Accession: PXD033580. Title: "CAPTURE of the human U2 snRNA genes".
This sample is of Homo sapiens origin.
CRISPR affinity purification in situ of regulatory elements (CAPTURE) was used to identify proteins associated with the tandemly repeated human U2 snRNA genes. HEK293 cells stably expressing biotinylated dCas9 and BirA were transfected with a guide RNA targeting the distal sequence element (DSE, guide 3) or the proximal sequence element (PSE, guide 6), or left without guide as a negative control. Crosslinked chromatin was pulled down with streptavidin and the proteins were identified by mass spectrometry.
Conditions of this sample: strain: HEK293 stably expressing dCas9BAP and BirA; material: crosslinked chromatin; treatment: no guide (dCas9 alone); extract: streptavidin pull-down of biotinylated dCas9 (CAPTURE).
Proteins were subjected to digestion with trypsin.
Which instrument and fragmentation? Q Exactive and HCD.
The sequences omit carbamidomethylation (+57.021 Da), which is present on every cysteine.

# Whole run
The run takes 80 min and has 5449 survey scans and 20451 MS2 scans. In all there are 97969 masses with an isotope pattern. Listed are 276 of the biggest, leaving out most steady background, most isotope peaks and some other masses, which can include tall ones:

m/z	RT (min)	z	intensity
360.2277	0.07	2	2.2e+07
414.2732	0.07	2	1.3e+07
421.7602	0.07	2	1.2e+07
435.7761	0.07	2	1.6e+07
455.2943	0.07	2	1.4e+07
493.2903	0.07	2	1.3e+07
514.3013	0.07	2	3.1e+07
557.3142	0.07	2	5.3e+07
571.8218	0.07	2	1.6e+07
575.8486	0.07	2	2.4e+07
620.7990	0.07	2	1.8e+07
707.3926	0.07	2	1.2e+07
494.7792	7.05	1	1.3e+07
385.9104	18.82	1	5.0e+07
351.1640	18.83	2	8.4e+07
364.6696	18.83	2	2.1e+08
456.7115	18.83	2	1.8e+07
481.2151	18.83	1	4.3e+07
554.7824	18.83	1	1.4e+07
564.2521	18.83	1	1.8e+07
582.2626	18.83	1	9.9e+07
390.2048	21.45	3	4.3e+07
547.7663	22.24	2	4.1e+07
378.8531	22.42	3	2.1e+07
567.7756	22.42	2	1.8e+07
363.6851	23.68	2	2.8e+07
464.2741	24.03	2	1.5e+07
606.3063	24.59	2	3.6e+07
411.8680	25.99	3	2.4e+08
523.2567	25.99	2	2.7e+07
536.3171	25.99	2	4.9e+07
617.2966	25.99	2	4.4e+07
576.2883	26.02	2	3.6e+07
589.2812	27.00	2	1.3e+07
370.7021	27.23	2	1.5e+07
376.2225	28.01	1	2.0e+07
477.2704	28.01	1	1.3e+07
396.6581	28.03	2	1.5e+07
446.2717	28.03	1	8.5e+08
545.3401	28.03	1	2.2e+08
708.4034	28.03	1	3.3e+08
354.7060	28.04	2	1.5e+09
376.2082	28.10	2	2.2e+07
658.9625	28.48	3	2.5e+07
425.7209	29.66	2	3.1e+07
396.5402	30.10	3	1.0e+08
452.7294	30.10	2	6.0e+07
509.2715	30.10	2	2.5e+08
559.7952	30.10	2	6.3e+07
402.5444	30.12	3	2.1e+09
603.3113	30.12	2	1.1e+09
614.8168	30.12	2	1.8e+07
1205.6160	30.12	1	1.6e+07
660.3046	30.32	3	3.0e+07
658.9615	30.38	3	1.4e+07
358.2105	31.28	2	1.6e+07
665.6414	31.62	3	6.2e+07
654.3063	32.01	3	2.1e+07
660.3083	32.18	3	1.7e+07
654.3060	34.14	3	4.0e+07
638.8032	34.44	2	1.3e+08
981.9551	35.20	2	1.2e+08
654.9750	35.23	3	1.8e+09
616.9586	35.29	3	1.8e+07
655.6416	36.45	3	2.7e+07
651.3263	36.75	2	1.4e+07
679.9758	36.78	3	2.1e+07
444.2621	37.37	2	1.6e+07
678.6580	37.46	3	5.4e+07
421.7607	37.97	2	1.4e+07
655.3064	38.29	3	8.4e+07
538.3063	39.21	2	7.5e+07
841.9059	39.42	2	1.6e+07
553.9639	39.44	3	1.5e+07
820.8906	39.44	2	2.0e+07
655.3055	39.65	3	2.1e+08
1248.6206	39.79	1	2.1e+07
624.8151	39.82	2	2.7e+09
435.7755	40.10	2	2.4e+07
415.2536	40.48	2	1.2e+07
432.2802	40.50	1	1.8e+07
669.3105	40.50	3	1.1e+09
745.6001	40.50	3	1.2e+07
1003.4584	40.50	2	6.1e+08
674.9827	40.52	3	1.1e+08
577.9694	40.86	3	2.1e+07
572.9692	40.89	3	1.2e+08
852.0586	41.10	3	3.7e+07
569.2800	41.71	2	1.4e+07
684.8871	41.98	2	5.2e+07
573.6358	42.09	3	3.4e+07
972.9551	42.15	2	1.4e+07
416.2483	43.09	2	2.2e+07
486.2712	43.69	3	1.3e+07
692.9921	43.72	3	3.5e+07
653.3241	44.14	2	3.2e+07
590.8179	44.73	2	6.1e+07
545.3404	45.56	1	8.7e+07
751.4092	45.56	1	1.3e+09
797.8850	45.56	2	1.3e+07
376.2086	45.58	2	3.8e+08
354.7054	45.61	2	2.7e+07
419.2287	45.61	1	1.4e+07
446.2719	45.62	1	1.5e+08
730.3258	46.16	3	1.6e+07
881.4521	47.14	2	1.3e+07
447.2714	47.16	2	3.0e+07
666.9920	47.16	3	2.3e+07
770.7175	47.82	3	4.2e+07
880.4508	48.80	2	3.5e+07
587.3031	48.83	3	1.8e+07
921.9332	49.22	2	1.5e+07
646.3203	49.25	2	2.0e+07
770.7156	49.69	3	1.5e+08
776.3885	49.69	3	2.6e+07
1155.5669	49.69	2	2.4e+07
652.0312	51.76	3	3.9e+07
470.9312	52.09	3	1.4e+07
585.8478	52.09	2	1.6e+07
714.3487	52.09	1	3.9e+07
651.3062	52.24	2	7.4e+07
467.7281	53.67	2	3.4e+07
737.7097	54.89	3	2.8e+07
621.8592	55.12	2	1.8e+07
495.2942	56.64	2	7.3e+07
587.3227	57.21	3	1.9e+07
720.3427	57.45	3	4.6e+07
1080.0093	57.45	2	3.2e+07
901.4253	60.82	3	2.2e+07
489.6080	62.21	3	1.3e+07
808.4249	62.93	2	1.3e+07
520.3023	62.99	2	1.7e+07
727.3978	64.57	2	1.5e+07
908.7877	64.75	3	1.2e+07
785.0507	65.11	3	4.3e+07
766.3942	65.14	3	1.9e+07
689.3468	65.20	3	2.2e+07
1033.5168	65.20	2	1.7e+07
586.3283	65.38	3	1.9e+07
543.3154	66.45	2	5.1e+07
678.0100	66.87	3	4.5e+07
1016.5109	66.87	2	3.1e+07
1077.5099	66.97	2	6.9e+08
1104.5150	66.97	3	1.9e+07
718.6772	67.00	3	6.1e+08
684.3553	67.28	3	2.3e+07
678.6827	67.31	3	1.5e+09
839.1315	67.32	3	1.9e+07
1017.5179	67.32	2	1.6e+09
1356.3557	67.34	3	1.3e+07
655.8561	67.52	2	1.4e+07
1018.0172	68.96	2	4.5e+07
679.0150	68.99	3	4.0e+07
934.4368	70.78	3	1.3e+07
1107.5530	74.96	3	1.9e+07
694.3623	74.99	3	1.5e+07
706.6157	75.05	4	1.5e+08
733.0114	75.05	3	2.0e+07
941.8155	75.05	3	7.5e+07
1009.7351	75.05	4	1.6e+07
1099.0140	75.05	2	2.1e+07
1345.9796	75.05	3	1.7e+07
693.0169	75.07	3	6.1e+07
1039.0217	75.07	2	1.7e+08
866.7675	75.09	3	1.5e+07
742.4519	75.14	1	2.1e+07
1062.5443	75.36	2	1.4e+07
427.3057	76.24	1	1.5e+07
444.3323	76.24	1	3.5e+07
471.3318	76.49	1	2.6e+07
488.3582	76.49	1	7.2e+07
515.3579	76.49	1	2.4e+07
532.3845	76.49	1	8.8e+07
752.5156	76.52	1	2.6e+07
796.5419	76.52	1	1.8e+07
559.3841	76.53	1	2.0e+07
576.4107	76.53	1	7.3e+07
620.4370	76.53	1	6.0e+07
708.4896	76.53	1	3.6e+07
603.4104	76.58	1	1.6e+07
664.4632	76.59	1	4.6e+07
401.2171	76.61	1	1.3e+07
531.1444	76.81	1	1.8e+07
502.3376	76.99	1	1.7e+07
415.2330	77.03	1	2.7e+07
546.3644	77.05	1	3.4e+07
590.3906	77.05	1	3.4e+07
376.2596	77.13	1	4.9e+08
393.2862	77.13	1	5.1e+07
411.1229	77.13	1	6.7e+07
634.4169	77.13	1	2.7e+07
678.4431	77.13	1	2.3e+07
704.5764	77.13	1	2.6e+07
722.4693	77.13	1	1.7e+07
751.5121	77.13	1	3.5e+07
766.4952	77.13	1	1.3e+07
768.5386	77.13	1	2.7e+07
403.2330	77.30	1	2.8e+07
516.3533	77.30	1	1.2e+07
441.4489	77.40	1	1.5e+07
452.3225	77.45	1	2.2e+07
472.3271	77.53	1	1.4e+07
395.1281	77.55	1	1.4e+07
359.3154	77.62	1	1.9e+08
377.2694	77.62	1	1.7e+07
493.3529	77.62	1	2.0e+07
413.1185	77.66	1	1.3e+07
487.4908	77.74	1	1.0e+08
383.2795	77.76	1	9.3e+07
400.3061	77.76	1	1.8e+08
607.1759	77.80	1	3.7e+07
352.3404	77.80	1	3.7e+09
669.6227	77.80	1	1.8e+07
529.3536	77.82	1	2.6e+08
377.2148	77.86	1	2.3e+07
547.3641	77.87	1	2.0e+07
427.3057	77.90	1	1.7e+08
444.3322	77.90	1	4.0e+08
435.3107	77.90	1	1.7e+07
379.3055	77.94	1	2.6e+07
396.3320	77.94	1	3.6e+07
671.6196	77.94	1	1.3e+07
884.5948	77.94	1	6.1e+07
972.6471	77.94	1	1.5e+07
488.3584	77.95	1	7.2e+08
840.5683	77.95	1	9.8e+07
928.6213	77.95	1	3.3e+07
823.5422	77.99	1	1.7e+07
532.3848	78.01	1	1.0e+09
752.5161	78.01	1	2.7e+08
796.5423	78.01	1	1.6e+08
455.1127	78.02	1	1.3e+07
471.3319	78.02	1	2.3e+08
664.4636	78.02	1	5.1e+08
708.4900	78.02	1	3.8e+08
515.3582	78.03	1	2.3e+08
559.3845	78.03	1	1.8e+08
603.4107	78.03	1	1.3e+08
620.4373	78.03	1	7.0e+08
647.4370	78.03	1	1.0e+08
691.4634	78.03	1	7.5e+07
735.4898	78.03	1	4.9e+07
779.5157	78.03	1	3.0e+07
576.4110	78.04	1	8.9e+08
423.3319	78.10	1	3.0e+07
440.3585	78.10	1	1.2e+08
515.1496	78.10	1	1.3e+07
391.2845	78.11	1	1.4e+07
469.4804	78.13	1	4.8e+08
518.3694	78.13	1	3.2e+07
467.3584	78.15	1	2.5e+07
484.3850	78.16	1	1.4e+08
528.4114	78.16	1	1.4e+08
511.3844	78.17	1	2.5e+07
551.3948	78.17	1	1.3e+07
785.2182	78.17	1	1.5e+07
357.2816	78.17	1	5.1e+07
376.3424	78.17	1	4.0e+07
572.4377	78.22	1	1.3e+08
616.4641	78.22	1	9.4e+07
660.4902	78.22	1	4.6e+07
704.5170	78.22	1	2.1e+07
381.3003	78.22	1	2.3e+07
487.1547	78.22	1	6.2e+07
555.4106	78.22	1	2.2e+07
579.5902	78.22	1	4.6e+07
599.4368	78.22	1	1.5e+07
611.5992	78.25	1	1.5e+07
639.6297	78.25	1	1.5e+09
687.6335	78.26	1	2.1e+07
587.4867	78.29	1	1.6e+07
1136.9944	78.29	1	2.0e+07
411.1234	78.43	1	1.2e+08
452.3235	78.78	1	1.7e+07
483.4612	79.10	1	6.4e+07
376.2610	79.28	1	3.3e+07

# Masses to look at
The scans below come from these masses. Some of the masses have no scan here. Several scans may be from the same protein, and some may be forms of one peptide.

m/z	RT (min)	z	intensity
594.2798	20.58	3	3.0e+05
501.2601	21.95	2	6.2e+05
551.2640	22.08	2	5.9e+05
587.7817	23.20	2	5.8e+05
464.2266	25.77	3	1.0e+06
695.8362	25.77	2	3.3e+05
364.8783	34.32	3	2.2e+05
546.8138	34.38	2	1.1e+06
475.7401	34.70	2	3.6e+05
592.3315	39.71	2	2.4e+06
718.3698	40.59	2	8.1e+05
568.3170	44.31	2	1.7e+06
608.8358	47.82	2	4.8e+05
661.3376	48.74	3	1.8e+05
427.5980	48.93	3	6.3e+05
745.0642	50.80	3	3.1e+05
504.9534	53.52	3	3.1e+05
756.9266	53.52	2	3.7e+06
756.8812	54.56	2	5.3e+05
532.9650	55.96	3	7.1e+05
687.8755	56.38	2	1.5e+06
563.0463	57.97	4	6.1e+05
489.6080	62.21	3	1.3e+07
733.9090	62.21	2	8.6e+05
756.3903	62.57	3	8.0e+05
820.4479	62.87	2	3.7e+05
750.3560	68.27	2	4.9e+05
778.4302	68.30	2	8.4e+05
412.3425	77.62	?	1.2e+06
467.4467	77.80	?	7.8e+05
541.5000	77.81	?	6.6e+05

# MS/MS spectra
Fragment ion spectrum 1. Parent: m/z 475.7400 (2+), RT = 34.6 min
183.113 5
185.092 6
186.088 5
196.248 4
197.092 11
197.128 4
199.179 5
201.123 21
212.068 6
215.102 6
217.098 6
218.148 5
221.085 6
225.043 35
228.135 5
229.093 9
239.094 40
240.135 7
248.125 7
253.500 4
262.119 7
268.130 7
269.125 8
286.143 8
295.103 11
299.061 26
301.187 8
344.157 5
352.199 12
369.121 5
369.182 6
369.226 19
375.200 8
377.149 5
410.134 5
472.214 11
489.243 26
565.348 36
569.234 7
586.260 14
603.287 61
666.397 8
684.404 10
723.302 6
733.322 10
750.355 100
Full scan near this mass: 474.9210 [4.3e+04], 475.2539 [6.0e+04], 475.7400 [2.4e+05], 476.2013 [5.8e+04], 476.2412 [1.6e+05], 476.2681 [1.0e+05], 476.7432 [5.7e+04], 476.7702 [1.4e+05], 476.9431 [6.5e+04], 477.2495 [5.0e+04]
Peptide matches:
1. SLFNNAER [confident]
From: Exportin-7 (XPO7, Q9UIA9)
Fragment ions: y6 at 750.355 | y5 at 603.287 | y4 at 489.243 | b2 at 201.123 | y5-NH3 at 586.260 | y4-NH3 at 472.214 | y6-NH3 at 733.322 | internal NN at 229.093 | y3 at 375.200 | internal FN at 262.119 | b2-H2O at 183.113 | internal NA at 186.088

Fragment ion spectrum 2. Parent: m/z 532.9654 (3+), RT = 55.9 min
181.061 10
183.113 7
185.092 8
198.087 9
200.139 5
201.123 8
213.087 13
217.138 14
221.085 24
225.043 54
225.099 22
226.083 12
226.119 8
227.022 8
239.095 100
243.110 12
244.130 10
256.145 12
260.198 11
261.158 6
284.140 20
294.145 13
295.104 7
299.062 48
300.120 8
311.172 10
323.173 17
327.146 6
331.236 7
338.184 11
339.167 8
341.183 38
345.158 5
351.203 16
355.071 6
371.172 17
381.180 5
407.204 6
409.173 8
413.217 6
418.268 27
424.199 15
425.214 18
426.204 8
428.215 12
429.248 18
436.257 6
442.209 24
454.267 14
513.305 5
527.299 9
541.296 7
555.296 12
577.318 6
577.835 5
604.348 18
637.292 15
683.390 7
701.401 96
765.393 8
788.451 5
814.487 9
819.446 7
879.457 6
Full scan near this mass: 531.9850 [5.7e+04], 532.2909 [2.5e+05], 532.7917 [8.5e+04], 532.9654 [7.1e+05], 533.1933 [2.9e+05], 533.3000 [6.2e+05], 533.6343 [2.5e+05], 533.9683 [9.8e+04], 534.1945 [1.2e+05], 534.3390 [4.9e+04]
Peptide matches:
1. QNISPDKIPWSALK [confident]
From: Cytoplasmic dynein 1 heavy chain 1 (DYNC1H1, Q14204)
Fragment ions: y6 at 701.401 | internal PDK at 341.183 | y4 at 418.268 | internal PWSA at 442.209 | b2-H2O at 225.099 | b4-H2O at 425.214 | y5 at 604.348 | internal PWS at 371.172 | y6^2 at 351.203 | b6-H2O at 637.292 | internal PDKI at 454.267 | internal SPDK at 428.215 | internal PWSAL at 555.296 | b2-NH3 at 226.083 | b2 at 243.110 | b3-H2O at 338.184 | y2 at 260.198 | y7 at 814.487 | internal SPD at 300.120 | y4-NH3^2 at 201.123 | b4-NH3 at 426.204 | b3-NH3 at 339.167 | b7-H2O at 765.393 | y3 at 331.236 | y6-H2O at 683.390 | internal WSA-H2O at 327.146 | b8-NH3 at 879.457 | y10^2 at 577.835 | internal WSA at 345.158

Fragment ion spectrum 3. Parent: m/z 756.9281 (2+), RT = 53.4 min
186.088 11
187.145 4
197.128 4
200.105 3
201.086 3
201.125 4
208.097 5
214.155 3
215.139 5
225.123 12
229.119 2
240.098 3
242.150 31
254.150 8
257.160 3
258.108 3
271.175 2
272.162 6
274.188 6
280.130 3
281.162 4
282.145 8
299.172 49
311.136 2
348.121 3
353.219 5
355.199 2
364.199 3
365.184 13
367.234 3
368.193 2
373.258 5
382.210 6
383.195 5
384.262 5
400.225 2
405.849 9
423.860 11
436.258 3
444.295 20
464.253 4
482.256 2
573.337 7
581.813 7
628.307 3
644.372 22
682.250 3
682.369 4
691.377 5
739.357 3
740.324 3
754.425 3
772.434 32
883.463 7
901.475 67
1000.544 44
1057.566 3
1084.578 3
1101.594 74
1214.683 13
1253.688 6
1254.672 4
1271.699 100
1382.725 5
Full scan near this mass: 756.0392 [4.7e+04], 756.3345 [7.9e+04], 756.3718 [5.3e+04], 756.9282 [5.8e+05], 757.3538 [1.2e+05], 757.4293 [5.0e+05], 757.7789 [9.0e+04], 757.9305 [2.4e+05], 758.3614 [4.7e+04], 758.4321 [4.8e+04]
Peptide matches:
1. IQGLTVEQAEAVVR [confident]
From: Cytoplasmic dynein 1 heavy chain 1 (DYNC1H1, Q14204)
Fragment ions: y12 at 1271.699 | y10 at 1101.594 | y8 at 901.475 | b3 at 299.172 | y9 at 1000.544 | y7 at 772.434 | b2 at 242.150 | y6 at 644.372 | y4 at 444.295 | y11 at 1214.683 | b2-NH3 at 225.123 | internal QG at 186.088 | internal GLT-H2O at 254.150 | b3-NH3 at 282.145 | y8-H2O at 883.463 | y5 at 573.337 | y2 at 274.188 | y12-H2O at 1253.688 | internal GLT at 272.162 | y3 at 373.258 | y13-H2O^2 at 691.377 | y13-NH3 at 1382.725 | internal LT at 215.139 | internal TV at 201.125 | internal LT-CO at 187.145 | y12-NH3 at 1254.672 | internal LT-H2O at 197.128 | b3-H2O at 281.162 | y2-NH3 at 257.160 | y7-H2O at 754.425 | y10-NH3 at 1084.578 | internal EQ-H2O at 240.098 | internal EQ at 258.108 | internal AE at 201.086 | a2 at 214.155 | internal QA at 200.105 | a3 at 271.175 | internal VE at 229.119

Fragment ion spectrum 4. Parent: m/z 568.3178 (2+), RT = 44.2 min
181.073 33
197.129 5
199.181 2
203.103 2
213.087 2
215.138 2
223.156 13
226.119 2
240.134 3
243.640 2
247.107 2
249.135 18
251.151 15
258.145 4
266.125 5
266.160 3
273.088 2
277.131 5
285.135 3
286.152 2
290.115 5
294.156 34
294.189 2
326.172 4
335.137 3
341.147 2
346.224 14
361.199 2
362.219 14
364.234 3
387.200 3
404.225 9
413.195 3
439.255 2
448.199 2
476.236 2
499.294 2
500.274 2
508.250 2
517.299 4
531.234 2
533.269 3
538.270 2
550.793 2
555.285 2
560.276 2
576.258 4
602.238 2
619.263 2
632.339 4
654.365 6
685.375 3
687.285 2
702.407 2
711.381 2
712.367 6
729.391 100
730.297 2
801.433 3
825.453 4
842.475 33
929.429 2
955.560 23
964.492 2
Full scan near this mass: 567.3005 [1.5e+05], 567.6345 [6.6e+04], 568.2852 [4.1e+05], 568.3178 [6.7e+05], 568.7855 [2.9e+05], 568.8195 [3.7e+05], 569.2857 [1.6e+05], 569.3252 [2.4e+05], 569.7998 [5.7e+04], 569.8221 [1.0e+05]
Peptide matches:
1. (carb)-HLLPVETQR [probable]
From: Cytoplasmic dynein 1 heavy chain 1 (DYNC1H1, Q14204)
Fragment ions: y6 at 729.391 | b2 at 294.156 | b1 at 181.073 | y7 at 842.475 | y8 at 955.560 | y3 at 404.225 | y6-NH3 at 712.367 | internal PV at 197.129 | internal PVE at 326.172 | y5 at 632.339 | y7-NH3 at 825.453 | a2 at 266.160 | y3-NH3 at 387.200 | y4 at 533.269 | y6-H2O at 711.381 | y2-NH3 at 286.152 | internal LPVE at 439.255

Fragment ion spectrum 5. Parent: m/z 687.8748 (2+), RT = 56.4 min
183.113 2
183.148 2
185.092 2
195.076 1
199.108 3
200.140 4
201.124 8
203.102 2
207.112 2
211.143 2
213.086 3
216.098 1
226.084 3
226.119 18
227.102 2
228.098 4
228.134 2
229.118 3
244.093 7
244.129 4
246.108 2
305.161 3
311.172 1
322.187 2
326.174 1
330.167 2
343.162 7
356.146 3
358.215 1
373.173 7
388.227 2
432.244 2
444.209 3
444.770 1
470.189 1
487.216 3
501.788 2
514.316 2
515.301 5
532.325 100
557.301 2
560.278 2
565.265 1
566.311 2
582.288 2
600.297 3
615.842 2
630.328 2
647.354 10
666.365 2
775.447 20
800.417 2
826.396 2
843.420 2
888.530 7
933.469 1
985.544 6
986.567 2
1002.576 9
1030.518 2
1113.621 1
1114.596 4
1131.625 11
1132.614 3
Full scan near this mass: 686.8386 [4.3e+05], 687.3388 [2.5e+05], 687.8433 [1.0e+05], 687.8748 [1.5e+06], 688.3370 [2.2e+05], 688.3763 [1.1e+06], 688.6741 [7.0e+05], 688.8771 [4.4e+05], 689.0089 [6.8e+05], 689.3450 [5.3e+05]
Peptide matches:
1. (carb)-TVENIKDPLFR [likely]
From: Cytoplasmic dynein 1 heavy chain 1 (DYNC1H1, Q14204), if the peptide is right
Fragment ions: y4 at 532.325 | y6 at 775.447 | b2-H2O at 226.119 | y9 at 1131.625 | y5 at 647.354 | y8 at 1002.576 | internal VE-CO at 201.124 | y7 at 888.530 | internal EN at 244.093 | b3 at 373.173 | internal VEN at 343.162 | y8-NH3 at 985.544 | y4-NH3 at 515.301 | y9-NH3 at 1114.596 | b2 at 244.129 | internal NI-CO at 200.140 | internal EN-H2O at 226.084 | b5 at 600.297 | internal VE at 229.118 | internal DP at 213.086 | y2-NH3 at 305.161 | b4 at 487.216 | internal NI at 228.134 | internal PL at 211.143 | b5-H2O at 582.288 | y9-H2O^2 at 557.301 | y8^2 at 501.788 | y2 at 322.187 | y5-NH3 at 630.328 | y6^2 at 388.227 | b7-NH3 at 826.396 | y9^2 at 566.311 | b7 at 843.420 | internal DP-CO at 185.092 | internal PL-CO at 183.148 | y10^2 at 615.842 | y4-H2O at 514.316 | internal PLF at 358.215 | internal EN-CO at 216.098 | b4-NH3 at 470.189 | y7^2 at 444.770

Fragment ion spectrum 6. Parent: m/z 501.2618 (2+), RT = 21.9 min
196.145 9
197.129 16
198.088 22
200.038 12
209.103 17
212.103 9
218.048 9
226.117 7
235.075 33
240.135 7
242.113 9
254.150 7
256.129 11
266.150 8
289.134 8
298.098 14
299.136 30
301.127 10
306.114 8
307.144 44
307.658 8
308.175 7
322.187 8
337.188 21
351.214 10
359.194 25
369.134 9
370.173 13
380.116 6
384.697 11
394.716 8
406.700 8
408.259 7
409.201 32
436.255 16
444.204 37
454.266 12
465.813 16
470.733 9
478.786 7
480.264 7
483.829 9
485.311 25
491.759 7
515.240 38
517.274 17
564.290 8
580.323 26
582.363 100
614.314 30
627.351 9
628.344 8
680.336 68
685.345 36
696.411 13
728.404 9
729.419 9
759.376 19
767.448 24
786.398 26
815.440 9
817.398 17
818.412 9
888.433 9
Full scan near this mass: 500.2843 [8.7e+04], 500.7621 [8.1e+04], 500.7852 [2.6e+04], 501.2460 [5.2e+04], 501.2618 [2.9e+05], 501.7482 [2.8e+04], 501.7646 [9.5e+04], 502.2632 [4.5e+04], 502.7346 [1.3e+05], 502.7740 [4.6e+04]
Peptide matches:
1. SM(ox)ANPPAAVK [probable]
From: Cytoplasmic dynein 1 heavy chain 1 (DYNC1H1, Q14204)
Fragment ions: y6 at 582.363 | b2 at 235.075 | y5 at 485.311 | y8 at 767.448 | y7 at 696.411 | b3-CH4SO at 242.113 | b3 at 306.114

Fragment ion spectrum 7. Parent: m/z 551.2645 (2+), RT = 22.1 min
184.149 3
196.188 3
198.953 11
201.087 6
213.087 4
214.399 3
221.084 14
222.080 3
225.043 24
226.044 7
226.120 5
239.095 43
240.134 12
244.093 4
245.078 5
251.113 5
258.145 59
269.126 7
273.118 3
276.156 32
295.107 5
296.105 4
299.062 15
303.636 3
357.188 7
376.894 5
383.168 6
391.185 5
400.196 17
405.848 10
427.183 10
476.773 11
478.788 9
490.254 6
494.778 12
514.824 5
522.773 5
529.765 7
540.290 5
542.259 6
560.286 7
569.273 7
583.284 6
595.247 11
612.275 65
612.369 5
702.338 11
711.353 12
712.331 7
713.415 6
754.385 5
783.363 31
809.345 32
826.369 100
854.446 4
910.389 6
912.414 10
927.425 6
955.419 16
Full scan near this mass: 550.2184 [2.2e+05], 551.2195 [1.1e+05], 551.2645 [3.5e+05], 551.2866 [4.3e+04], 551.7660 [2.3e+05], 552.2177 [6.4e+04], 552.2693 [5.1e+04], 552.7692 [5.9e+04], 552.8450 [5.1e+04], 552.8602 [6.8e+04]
Peptide matches:
1. (carb)-AERPDVDEK [probable]
From: Cytoplasmic dynein 1 heavy chain 1 (DYNC1H1, Q14204)
Fragment ions: b7 at 826.369 | b5 at 612.275 | y2-H2O at 258.145 | b7-NH3 at 809.345 | y2 at 276.156 | b3 at 400.196 | b8 at 955.419 | b6 at 711.353 | b5-NH3 at 595.247 | y6 at 702.338 | internal PDVD at 427.183 | y4 at 490.254 | b3-NH3 at 383.168 | a8 at 927.425 | parent-H2O^2 at 542.259 | y3 at 391.185 | internal DE at 245.078 | internal PD at 213.087 | b2 at 244.093

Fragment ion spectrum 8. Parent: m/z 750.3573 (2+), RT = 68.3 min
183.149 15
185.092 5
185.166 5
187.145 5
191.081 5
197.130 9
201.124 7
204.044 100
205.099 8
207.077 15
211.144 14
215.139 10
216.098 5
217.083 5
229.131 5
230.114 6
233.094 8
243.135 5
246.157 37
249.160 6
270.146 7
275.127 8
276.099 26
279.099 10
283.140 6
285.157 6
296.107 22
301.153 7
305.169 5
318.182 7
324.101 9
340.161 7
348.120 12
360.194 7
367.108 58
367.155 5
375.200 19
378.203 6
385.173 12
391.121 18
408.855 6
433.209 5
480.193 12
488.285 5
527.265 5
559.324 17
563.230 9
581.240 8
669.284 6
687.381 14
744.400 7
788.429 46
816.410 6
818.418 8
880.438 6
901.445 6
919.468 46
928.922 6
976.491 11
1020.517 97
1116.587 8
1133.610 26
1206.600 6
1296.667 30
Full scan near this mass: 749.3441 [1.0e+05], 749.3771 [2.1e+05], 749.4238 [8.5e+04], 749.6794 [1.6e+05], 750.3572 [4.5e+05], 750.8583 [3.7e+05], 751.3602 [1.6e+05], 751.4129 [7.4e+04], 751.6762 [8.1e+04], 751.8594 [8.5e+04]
Peptide matches:
1. (carb)-CYLTMTQALEAR [probable]
From: Cytoplasmic dynein 1 heavy chain 1 (DYNC1H1, Q14204)
Fragment ions: b1 at 204.044 | y9 at 1020.517 | b2 at 367.108 | y7 at 788.429 | y8 at 919.468 | y2 at 246.157 | y11 at 1296.667 | y10 at 1133.610 | y3 at 375.200 | y5 at 559.324 | y6 at 687.381 | b3 at 480.193 | internal LT at 215.139 | b4-H2O at 563.230 | internal LT-H2O at 197.130 | b4 at 581.240 | internal TM at 233.094 | internal TQA at 301.153 | internal YLT-H2O at 360.194 | internal YLT at 378.203 | internal TQ at 230.114 | internal TQA-H2O at 283.140 | internal LE at 243.135 | y2-NH3 at 229.131 | y4 at 488.285 | internal LT-CO at 187.145

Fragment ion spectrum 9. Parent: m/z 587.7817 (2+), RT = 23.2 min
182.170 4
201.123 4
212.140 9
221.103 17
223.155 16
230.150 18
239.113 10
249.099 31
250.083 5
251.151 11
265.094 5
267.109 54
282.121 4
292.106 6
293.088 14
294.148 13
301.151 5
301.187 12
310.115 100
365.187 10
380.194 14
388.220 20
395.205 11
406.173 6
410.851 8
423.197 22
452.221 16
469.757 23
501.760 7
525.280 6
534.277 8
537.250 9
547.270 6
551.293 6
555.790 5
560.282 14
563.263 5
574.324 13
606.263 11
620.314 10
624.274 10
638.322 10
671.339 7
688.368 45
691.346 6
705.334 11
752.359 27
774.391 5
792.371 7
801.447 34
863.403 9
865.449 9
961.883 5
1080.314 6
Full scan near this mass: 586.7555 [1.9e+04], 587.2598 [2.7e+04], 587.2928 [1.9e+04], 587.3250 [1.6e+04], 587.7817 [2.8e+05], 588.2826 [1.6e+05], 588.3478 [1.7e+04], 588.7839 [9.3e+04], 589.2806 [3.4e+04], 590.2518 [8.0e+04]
Peptide matches:
1. (carb)-EHINSVSAM(ox)K [probable]
From: Cytoplasmic dynein 1 heavy chain 1 (DYNC1H1, Q14204)
Fragment ions: b2 at 310.115 | y7-CH4SO at 688.368 | y8-CH4SO at 801.447 | y7 at 752.359 | y9-CH4SO^2 at 469.757 | b3 at 423.197 | y4-CH4SO at 388.220 | y2-CH4SO at 230.150 | internal HI-CO at 223.155 | y4 at 452.221 | y2 at 294.148 | y6-CH4SO at 574.324 | y3-CH4SO at 301.187 | b6-H2O at 705.334 | b5-H2O at 606.263 | a3 at 395.205 | internal HI at 251.151 | y6 at 638.322 | y3 at 365.187 | y6-H2O at 620.314 | b5 at 624.274 | b8-H2O at 863.403 | y8 at 865.449 | b4 at 537.250 | b7-H2O at 792.371 | y9^2 at 501.760 | y5 at 551.293 | b2-H2O at 292.106 | internal NSV at 301.151 | a2 at 282.121

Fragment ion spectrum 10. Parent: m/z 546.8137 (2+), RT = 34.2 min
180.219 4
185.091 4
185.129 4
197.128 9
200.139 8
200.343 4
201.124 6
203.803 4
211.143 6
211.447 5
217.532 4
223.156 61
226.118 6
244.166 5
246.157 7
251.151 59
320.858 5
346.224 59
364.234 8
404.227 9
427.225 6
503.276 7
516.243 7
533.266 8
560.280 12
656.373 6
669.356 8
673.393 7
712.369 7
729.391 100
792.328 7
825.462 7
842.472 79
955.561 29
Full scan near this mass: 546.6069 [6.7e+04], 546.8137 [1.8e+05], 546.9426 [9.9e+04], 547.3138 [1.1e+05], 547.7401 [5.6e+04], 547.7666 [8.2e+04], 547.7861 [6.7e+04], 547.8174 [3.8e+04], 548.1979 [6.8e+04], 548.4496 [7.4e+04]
Compared with scan 4, the neutral mass is about 43.01 Da lighter. Recurring here: that scan's y3, y4, y6, y7 and y8. Shifted by that mass: scan 4's b2 to 251.151.
Peptide matches:
1. HLLPVETQR [confident]
From: Cytoplasmic dynein 1 heavy chain 1 (DYNC1H1, Q14204)
Fragment ions: y6 at 729.391 | y7 at 842.472 | a2 at 223.156 | b2 at 251.151 | b3-H2O at 346.224 | y8 at 955.561 | y3 at 404.227 | internal PV at 197.128 | b3 at 364.234 | y4 at 533.266 | y6-NH3 at 712.369 | y4-NH3 at 516.243 | internal LP at 211.143

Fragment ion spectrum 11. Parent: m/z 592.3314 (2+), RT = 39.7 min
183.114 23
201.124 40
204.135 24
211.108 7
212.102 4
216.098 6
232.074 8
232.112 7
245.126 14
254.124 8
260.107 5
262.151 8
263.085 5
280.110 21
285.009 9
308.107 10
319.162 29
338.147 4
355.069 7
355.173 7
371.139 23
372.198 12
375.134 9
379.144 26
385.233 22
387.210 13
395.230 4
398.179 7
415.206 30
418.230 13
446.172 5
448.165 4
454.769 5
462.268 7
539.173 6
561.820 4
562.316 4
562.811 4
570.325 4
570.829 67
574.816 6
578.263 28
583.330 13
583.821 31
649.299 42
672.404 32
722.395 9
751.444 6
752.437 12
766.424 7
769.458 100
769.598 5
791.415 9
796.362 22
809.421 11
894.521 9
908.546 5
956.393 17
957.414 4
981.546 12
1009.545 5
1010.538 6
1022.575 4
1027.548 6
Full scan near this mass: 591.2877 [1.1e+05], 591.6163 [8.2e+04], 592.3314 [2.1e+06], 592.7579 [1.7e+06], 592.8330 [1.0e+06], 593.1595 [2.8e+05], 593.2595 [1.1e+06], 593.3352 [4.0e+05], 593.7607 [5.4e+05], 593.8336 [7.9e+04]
Peptide matches:
1. (carb)-TNRPPLSLSR [probable]
From: Large ribosomal subunit protein eL18 (RPL18, Q07020)
Fragment ions: y7 at 769.458 | y6 at 672.404 | parent-NH3^2 at 583.821 | b3 at 415.206 | y7^2 at 385.233 | y2-NH3 at 245.126 | a3 at 387.210 | parent-H2O^2 at 583.330 | y7-NH3 at 752.437 | a9 at 981.546 | b7 at 809.421 | b7-H2O at 791.415 | b6 at 722.395 | y2 at 262.151 | y4 at 462.268 | b3-NH3 at 398.179 | y7-H2O at 751.444 | y8-NH3^2 at 454.769 | b9 at 1009.545 | y9-NH3 at 1022.575 | internal PPLS at 395.230

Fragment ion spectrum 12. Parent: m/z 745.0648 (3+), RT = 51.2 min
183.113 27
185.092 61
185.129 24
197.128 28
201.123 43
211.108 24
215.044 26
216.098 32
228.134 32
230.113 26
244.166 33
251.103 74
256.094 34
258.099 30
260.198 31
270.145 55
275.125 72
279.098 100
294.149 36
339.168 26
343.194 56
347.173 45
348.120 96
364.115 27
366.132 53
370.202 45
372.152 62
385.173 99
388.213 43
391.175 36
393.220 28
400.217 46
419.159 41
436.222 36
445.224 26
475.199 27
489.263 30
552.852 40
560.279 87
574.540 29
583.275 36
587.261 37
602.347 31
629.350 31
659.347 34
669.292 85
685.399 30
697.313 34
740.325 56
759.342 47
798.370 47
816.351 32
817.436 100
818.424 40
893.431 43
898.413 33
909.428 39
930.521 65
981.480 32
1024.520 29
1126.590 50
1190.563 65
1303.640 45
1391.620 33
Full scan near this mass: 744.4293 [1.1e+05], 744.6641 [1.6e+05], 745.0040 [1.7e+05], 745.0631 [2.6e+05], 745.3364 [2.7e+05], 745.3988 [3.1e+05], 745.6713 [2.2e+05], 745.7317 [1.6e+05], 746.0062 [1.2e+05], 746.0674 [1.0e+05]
Peptide matches:
1. HHITLTNLITEETTHVVM(ox)K [confident]
From: Breast cancer type 1 susceptibility protein (BRCA1, P38398)
Fragment ions: b7 at 817.436 | b2 at 275.125 | b8 at 930.521 | y10 at 1190.563 | b6-H2O^2 at 343.194 | b7-H2O^2 at 400.217 | b3-H2O at 370.202 | y11 at 1303.640 | b3 at 388.213 | y2 at 294.149 | b5 at 602.347 | y5 at 629.350 | b4 at 489.263 | y3 at 393.220

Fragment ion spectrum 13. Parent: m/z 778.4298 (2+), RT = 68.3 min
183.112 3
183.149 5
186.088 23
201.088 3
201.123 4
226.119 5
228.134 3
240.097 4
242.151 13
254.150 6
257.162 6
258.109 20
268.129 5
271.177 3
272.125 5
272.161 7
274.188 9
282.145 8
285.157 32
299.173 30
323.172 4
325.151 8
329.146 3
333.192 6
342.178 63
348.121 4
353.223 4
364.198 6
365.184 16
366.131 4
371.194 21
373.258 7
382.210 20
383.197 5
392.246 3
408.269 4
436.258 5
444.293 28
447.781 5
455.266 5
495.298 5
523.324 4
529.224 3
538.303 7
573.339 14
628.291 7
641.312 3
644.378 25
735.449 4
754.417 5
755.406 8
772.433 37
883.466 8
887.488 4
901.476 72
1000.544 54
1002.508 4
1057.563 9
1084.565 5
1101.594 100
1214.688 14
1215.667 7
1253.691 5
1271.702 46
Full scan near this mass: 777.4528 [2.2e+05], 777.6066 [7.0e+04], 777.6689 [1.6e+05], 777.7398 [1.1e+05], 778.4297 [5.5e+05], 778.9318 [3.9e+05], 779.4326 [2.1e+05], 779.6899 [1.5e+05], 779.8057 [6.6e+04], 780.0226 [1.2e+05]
Against scan 3, the neutral mass is about 43.00 Da heavier. Recurring here: scan 3's y5, y6, y7, y8, y9, y10, y11 and y12. Moved by the same mass: scan 3's b2 to 285.157, b3 to 342.178.
Peptide matches:
1. (carb)-IQGLTVEQAEAVVR [likely]
From: Cytoplasmic dynein 1 heavy chain 1 (DYNC1H1, Q14204), if the peptide is right
Fragment ions: y10 at 1101.594 | y8 at 901.476 | b3 at 342.178 | y9 at 1000.544 | y12 at 1271.702 | y7 at 772.433 | b2 at 285.157 | internal QGL at 299.173 | y4 at 444.293 | y6 at 644.378 | internal QG at 186.088 | internal AEAV at 371.194 | internal EQ at 258.109 | y11 at 1214.688 | y5 at 573.339 | y2 at 274.188 | y8-H2O at 883.466 | y7-NH3 at 755.406 | b3-NH3 at 325.151 | b5-H2O at 538.303 | internal GLT at 272.161 | y3 at 373.258 | internal GLT-H2O at 254.150 | a2 at 257.162 | y12-H2O at 1253.691 | internal AEA at 272.125 | b2-NH3 at 268.129 | y7-H2O at 754.417 | y10-NH3 at 1084.565 | b4 at 455.266 | internal TV at 201.123 | internal EQ-H2O at 240.097 | internal TV-H2O at 183.112 | internal AE at 201.088 | internal EQA at 329.146

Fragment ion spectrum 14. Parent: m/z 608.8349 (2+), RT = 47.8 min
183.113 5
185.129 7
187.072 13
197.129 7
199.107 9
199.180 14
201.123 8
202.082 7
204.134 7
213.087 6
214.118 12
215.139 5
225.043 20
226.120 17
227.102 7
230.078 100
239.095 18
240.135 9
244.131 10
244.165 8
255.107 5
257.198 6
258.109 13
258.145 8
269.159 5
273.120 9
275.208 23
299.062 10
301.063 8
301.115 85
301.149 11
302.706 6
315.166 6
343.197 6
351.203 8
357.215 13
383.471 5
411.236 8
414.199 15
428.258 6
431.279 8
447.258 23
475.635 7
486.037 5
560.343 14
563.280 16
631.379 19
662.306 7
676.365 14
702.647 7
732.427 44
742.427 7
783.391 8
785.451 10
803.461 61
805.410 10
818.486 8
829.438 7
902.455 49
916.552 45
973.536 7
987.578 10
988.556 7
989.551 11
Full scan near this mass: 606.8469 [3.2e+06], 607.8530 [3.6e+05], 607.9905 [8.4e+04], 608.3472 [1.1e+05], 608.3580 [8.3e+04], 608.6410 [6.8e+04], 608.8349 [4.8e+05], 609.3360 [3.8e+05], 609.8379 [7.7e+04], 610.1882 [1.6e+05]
Peptide matches:
1. (carb)-DAALATALGDKK [probable]
From: Lamin-B1 (LMNB1, P20700)
Fragment ions: b2 at 230.078 | b3 at 301.115 | y8 at 803.461 | y9 at 916.552 | y7 at 732.427 | y4 at 447.258 | y2 at 275.208 | y6 at 631.379 | b4 at 414.199 | y5 at 560.343 | internal ALAT at 357.215 | internal GDK at 301.149 | y8-H2O at 785.451 | y10 at 987.578 | internal DK at 244.131 | a3 at 273.120 | internal AL at 185.129 | a2 at 202.082 | internal TALG at 343.197 | y2-H2O at 257.198

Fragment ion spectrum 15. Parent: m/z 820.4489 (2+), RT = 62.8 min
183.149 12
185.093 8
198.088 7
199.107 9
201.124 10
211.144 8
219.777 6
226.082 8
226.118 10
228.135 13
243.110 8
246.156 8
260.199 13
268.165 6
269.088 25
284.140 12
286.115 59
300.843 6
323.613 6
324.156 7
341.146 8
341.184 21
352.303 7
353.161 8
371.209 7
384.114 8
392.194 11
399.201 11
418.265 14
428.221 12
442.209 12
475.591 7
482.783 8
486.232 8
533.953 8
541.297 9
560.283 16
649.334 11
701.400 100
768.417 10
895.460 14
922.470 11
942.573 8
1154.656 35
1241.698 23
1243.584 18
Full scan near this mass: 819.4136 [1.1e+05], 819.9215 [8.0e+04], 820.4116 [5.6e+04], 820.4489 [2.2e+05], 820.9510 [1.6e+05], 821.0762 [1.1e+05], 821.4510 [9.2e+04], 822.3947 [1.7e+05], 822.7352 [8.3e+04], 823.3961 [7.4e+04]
Relative to scan 2, this peptide measures about 43.01 Da heavier. Recurring here: scan 2's y2, y4 and y6. Shifted by that mass: scan 2's b2 to 286.115.
Peptide matches:
1. (carb)-QNISPDKIPWSALK [probable]
From: Cytoplasmic dynein 1 heavy chain 1 (DYNC1H1, Q14204)
Fragment ions: y6 at 701.400 | b2 at 286.115 | y10 at 1154.656 | b2-NH3 at 269.088 | y11 at 1241.698 | internal PDK at 341.184 | y4 at 418.265 | y2 at 260.199 | internal NI at 228.135 | internal PW at 284.140 | internal IP-CO at 183.149 | internal PWSA at 442.209 | b3 at 399.201 | b8-NH3 at 922.470 | internal IS at 201.124 | internal SP at 185.093 | y8 at 942.573 | b4 at 486.232 | internal IP at 211.144 | a3 at 371.209

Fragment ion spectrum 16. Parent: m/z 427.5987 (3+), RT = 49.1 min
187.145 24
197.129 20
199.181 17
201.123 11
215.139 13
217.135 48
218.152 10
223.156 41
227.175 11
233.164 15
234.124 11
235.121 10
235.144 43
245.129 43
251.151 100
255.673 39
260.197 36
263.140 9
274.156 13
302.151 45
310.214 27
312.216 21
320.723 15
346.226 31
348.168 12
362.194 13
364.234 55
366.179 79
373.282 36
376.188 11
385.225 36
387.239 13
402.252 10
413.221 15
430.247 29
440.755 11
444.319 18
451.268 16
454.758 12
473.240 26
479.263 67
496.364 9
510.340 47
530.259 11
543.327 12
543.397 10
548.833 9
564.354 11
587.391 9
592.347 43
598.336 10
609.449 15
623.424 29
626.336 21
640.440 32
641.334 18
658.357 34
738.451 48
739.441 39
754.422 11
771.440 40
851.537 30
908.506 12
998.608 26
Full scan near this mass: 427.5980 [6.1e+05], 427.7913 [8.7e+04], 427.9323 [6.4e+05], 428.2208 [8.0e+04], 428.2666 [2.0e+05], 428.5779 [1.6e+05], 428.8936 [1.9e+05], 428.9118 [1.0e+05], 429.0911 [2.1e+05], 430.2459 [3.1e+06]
Peptide matches:
1. LKKLCQHIIK [possible]
From: RCC1 and BTB domain-containing protein 1 (RCBTB1, Q8NDN9), if the peptide is right
Fragment ions: y4 at 510.340 | y4^2 at 255.673 | y2 at 260.197 | y3 at 373.282 | y3^2 at 187.145 | b7 at 908.506 | b7^2 at 454.758 | b6-NH3 at 754.422

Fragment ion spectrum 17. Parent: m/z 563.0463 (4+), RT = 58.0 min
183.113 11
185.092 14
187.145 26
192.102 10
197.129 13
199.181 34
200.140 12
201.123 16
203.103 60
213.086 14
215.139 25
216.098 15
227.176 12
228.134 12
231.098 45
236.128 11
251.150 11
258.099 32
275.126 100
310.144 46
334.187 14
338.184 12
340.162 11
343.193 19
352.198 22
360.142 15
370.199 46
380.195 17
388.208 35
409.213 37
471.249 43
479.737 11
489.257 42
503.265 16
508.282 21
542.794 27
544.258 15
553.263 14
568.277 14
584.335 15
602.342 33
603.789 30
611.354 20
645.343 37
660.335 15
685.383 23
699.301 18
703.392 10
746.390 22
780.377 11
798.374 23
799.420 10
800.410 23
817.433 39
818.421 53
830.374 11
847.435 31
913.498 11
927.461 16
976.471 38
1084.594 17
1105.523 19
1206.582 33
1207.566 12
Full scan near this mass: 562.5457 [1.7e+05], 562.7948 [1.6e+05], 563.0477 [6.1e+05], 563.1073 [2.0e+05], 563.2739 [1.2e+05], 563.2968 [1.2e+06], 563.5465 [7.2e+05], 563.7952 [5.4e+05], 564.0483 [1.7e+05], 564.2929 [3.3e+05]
Relative to scan 12, this peptide measures about 15.98 Da heavier. Shared peaks include scan 12's b2, b3, b4, b5 and b7. Shifted by that mass: scan 12's y3 to 409.213, y5 to 645.343.
Peptide matches:
1. HHITLTNLITEETTHVVM(diox)K [probable]
From: Breast cancer type 1 susceptibility protein (BRCA1, P38398)
Fragment ions: b2 at 275.126 | internal TT at 203.103 | y2 at 310.144 | b3-H2O at 370.199 | internal TE at 231.098 | b4-H2O at 471.249 | b4 at 489.257 | b7 at 817.433 | y8 at 976.471 | y5 at 645.343 | y3 at 409.213 | b3 at 388.208 | internal LI-CO at 199.181 | b5 at 602.342 | y10 at 1206.582 | y7 at 847.435 | y10^2 at 603.789 | internal IT-CO at 187.145 | internal IT at 215.139 | b6-H2O at 685.383 | b7-NH3 at 800.410 | b6^2 at 352.198 | y6 at 746.390 | y4 at 508.282 | b6-H2O^2 at 343.193 | y9 at 1105.523 | internal TN at 216.098 | b5-H2O at 584.335 | y11^2 at 660.335 | internal TEE at 360.142 | y9-H2O^2 at 544.258 | internal TT-H2O at 185.092 | y9^2 at 553.263 | internal TE-H2O at 213.086 | internal IT-H2O at 197.129 | internal NL-CO at 200.140 | internal NL at 228.134 | internal LI at 227.176 | internal THV at 338.184 | y8-H2O^2 at 479.737 | b8-NH3 at 913.498 | internal TTH at 340.162 | b4-H2O^2 at 236.128 | internal HI at 251.150 | b7-H2O at 799.420 | b6 at 703.392

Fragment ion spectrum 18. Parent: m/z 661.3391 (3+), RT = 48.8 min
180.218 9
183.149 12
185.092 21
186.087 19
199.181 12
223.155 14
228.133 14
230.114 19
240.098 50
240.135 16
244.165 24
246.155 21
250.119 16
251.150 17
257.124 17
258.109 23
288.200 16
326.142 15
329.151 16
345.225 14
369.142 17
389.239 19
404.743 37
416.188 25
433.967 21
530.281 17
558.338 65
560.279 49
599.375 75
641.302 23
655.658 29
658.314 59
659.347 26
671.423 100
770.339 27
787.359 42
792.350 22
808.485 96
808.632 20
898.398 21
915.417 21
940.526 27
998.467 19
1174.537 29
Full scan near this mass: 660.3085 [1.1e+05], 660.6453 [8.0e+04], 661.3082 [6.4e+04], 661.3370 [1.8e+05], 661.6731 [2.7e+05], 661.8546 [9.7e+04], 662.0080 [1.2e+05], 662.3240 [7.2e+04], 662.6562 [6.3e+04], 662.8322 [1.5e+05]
Peptide matches:
1. (carb)-RSELEEQQMHLNVGLR [likely]
From: Cytoplasmic dynein 1 heavy chain 1 (DYNC1H1, Q14204), if the peptide is right
Fragment ions: y6 at 671.423 | y7 at 808.485 | y5 at 558.338 | b5 at 658.314 | internal EQ-H2O at 240.098 | b6 at 787.359 | y7^2 at 404.743 | parent-NH3^3 at 655.658 | b9 at 1174.537 | b6-NH3 at 770.339 | b3 at 416.188 | b5-NH3 at 641.302 | internal EQ at 258.109 | b7-NH3 at 898.398 | b7 at 915.417 | internal EQ-CO at 230.114 | internal QQ at 257.124 | internal HL at 251.150 | y2 at 288.200 | internal HL-CO at 223.155 | y3 at 345.225 | internal LN at 228.133

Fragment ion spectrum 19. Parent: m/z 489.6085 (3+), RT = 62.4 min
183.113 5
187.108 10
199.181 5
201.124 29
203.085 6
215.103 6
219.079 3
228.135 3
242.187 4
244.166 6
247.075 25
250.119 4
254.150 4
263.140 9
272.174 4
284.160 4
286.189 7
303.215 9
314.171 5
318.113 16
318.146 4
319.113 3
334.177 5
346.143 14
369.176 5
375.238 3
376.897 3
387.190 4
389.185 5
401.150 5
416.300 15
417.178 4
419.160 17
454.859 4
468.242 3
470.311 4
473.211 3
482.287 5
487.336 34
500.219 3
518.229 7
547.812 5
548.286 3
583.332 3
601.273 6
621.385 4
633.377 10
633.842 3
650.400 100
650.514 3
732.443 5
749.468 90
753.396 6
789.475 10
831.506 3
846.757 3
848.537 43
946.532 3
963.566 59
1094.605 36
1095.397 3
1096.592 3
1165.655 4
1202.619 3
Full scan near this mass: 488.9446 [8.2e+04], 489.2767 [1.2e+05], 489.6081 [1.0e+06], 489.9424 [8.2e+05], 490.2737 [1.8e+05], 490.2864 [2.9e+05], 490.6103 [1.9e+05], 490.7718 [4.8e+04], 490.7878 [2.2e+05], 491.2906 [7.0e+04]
Peptide matches:
1. TVTAMDVVYALKR [confident]
From: Histone H4 (H4C1, P62805)
Fragment ions: y5 at 650.400 | y6 at 749.468 | y8 at 963.566 | y7 at 848.537 | y9 at 1094.605 | y4 at 487.336 | b2 at 201.124 | internal MD at 247.075 | internal TAMD at 419.160 | internal AMD at 318.113 | y3 at 416.300 | internal MDV at 346.143 | internal DV-CO at 187.108 | y5-NH3 at 633.377 | internal VY at 263.140 | y2 at 303.215 | y2-NH3 at 286.189 | internal AM at 203.085 | internal DV at 215.103 | b6-H2O at 601.273 | b2-H2O at 183.113 | internal DVV at 314.171 | y8^2 at 482.287 | internal VYA at 334.177 | y6-NH3 at 732.443 | internal LK at 242.187 | b3-H2O at 284.160 | y4-NH3 at 470.311 | y7-NH3 at 831.506 | y8-NH3 at 946.532 | internal MD-CO at 219.079 | y6^2 at 375.238

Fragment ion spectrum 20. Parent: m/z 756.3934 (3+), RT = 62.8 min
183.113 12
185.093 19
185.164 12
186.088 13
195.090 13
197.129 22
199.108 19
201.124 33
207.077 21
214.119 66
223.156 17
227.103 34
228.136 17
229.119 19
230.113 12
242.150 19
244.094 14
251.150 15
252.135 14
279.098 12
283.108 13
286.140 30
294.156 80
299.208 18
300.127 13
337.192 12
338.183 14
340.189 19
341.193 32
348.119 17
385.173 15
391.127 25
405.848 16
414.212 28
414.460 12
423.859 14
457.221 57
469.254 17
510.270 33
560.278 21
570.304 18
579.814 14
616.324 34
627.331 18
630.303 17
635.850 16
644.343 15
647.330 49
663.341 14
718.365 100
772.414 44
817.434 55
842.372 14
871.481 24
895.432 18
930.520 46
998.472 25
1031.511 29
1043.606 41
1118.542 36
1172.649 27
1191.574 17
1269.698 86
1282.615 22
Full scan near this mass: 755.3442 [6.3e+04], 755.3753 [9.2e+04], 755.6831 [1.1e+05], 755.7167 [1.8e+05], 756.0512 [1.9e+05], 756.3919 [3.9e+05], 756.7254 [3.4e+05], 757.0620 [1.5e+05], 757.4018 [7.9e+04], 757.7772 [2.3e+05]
Peptide matches:
1. (carb)-IHYIGQNEPELLVAHAYTR [probable]
From: Heme oxygenase 2 (HMOX2, P30519)
Fragment ions: y6 at 718.365 | y11 at 1269.698 | b2 at 294.156 | b3 at 457.221 | y7 at 817.434 | y5 at 647.330 | y8 at 930.520 | y9 at 1043.606 | y4 at 510.270 | internal HYI at 414.212 | y10 at 1172.649 | b8 at 998.472 | internal PEL at 340.189 | b5 at 627.331 | b4 at 570.304 | y5-NH3 at 630.303

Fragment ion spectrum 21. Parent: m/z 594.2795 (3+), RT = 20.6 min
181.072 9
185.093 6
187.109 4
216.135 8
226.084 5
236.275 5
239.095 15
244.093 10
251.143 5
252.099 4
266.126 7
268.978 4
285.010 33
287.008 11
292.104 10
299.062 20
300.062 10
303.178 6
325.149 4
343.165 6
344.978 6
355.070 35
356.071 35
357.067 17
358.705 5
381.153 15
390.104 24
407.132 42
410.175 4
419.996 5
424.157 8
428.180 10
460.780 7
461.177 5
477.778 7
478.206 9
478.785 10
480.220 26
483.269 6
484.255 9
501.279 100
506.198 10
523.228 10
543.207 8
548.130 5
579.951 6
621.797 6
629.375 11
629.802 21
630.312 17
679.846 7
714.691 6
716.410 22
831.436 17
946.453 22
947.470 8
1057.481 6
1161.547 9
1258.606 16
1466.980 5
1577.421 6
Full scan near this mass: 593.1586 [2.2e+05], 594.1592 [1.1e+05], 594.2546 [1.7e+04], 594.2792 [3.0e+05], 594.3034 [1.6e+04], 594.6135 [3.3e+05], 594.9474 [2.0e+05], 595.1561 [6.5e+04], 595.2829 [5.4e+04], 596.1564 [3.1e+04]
Peptide matches:
1. (carb)-HQDVPSQDDSKPTQR [probable]
From: L-aminoadipate-semialdehyde dehydrogenase-phosphopantetheinyl transferase (AASDHPPT, Q9NRN7)
Fragment ions: y4 at 501.279 | b3-NH3 at 407.132 | y8 at 946.453 | y6 at 716.410 | y11^2 at 629.802 | y7 at 831.436 | y11 at 1258.606 | y5 at 629.375 | b2-NH3 at 292.104 | internal QD at 244.093 | b4 at 523.228 | b4-NH3 at 506.198 | internal PSQD at 428.180 | y10 at 1161.547 | b1 at 181.072 | y4-NH3 at 484.255 | b3 at 424.157 | internal PSQDD at 543.207 | internal SK at 216.135 | y9-NH3 at 1057.481 | y4-H2O at 483.269 | internal PS at 185.093 | y2 at 303.178 | y6^2 at 358.705 | y4^2 at 251.143

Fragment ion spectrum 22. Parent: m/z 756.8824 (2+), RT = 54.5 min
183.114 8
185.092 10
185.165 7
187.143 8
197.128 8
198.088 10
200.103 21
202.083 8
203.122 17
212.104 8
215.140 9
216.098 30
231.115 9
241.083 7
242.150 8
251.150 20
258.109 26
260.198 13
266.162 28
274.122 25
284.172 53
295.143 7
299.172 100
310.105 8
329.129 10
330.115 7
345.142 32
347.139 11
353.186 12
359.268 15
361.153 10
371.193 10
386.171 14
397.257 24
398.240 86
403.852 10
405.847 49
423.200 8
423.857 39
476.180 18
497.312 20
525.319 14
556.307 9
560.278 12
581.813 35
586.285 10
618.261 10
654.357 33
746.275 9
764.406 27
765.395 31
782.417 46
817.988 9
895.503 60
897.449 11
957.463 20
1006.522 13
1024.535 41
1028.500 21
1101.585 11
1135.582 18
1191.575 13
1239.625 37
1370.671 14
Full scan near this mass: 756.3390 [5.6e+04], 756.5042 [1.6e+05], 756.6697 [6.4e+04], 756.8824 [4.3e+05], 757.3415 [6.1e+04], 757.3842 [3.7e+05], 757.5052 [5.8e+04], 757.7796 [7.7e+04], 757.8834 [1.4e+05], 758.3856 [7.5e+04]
Peptide matches:
1. (carb)-VMSQEIQEQLHK [probable]
From: Cytoplasmic dynein 1 heavy chain 1 (DYNC1H1, Q14204)
Fragment ions: y7 at 895.503 | y2 at 284.172 | y6 at 782.417 | y8 at 1024.535 | y10 at 1239.625 | y5 at 654.357 | internal SQE at 345.142 | y6-NH3 at 765.395 | y2-H2O at 266.162 | y6-H2O at 764.406 | b2 at 274.122 | y3 at 397.257 | internal MSQE at 476.180 | y9-NH3 at 1135.582 | y11 at 1370.671 | y4 at 525.319 | y8-H2O at 1006.522 | internal MSQ at 347.139 | b3 at 361.153 | b5 at 618.261 | internal MSQ-H2O at 329.129 | internal QEI at 371.193

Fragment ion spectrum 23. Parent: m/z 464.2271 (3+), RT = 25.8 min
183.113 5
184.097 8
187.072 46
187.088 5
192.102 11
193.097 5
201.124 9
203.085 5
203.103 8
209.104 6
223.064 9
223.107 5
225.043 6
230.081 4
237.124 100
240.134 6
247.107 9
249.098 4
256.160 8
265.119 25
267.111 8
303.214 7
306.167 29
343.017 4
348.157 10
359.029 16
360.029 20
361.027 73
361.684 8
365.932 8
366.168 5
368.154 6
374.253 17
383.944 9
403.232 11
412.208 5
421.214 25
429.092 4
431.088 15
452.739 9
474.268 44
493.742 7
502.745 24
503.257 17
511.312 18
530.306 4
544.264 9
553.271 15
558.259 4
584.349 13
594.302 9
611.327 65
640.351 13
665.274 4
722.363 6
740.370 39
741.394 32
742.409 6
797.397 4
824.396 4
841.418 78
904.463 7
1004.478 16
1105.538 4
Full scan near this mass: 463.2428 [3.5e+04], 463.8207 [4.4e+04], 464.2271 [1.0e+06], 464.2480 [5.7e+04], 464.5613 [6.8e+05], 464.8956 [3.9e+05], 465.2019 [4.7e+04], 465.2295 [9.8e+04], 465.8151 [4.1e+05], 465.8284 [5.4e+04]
Peptide matches:
1. DAVTYTEHAK(succ)R [probable]
From: Histone H4 (H4C1, P62805)
Fragment ions: internal TY-CO at 237.124 | y6 at 841.418 | y4 at 611.327 | b2 at 187.072 | y3 at 474.268 | y5 at 740.370 | y4^2 at 306.167 | y6^2 at 421.214 | internal TY at 265.119 | y7^2 at 502.745 | y7 at 1004.478 | y8^2 at 553.271 | y2 at 403.232 | internal TYT-H2O at 348.157 | internal VT at 201.124 | internal TY-H2O at 247.107 | y8-H2O^2 at 544.264 | y4-NH3 at 594.302 | internal EH at 267.111 | y5-H2O^2 at 361.684 | y7-H2O^2 at 493.742 | internal HA at 209.104 | y5-H2O at 722.363 | y6-H2O^2 at 412.208 | internal VT-H2O at 183.113 | internal TYT at 366.168 | internal EH-H2O at 249.098 | y6-NH3 at 824.396 | y8 at 1105.538

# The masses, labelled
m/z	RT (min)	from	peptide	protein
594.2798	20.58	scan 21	(carb)-HQDVPSQDDSKPTQR	AASDHPPT
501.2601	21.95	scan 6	SM(ox)ANPPAAVK	DYNC1H1
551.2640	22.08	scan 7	(carb)-AERPDVDEK	DYNC1H1
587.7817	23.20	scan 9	(carb)-EHINSVSAM(ox)K	DYNC1H1
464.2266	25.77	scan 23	DAVTYTEHAK(succ)R	H4C1
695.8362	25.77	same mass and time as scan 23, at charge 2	DAVTYTEHAK(succ)R	H4C1
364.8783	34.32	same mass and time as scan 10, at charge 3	HLLPVETQR	DYNC1H1
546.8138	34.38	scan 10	HLLPVETQR	DYNC1H1
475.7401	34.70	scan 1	SLFNNAER	XPO7
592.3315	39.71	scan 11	(carb)-TNRPPLSLSR	RPL18
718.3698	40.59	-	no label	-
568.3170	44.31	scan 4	(carb)-HLLPVETQR	DYNC1H1
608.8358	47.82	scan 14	(carb)-DAALATALGDKK	LMNB1
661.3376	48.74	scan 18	(carb)-RSELEEQQMHLNVGLR (uncertain)	DYNC1H1, if the peptide is right
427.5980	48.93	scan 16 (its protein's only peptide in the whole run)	LKKLCQHIIK (uncertain)	RCBTB1, if the peptide is right (rests on one peptide)
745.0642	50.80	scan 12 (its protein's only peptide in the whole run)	HHITLTNLITEETTHVVM(ox)K	BRCA1 (rests on one peptide)
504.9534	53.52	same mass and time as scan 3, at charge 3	IQGLTVEQAEAVVR	DYNC1H1
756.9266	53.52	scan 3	IQGLTVEQAEAVVR	DYNC1H1
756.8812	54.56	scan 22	(carb)-VMSQEIQEQLHK	DYNC1H1
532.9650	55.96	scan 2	QNISPDKIPWSALK	DYNC1H1
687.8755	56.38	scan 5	(carb)-TVENIKDPLFR (uncertain)	DYNC1H1, if the peptide is right
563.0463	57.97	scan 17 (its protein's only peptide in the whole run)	HHITLTNLITEETTHVVM(diox)K	BRCA1 (rests on one peptide)
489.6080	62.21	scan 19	TVTAMDVVYALKR	H4C1
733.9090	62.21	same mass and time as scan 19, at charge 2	TVTAMDVVYALKR	H4C1
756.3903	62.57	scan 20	(carb)-IHYIGQNEPELLVAHAYTR	HMOX2
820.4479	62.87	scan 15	(carb)-QNISPDKIPWSALK	DYNC1H1
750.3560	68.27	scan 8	(carb)-CYLTMTQALEAR	DYNC1H1
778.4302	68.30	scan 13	(carb)-IQGLTVEQAEAVVR (uncertain)	DYNC1H1, if the peptide is right
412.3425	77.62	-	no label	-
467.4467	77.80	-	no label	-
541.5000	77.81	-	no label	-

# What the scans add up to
- Scans 2, 3, 4, 6, 7, 8, 9, 10, 15 and 22: 8 peptides of Cytoplasmic dynein 1 heavy chain 1 (DYNC1H1, Q14204). These scans cover residues 1499-1508, 1559-1567, 1888-1899, 3255-3266, 3309-3318, 3719-3727, 3924-3937 and 4231-4244 of its 4646 residues. Scans 5, 13 and 18 may belong here too.
- Scans 19 and 23: 2 peptides of Histone H4 (H4C1, P62805). These scans cover residues 69-79 and 81-93 of its 103 residues.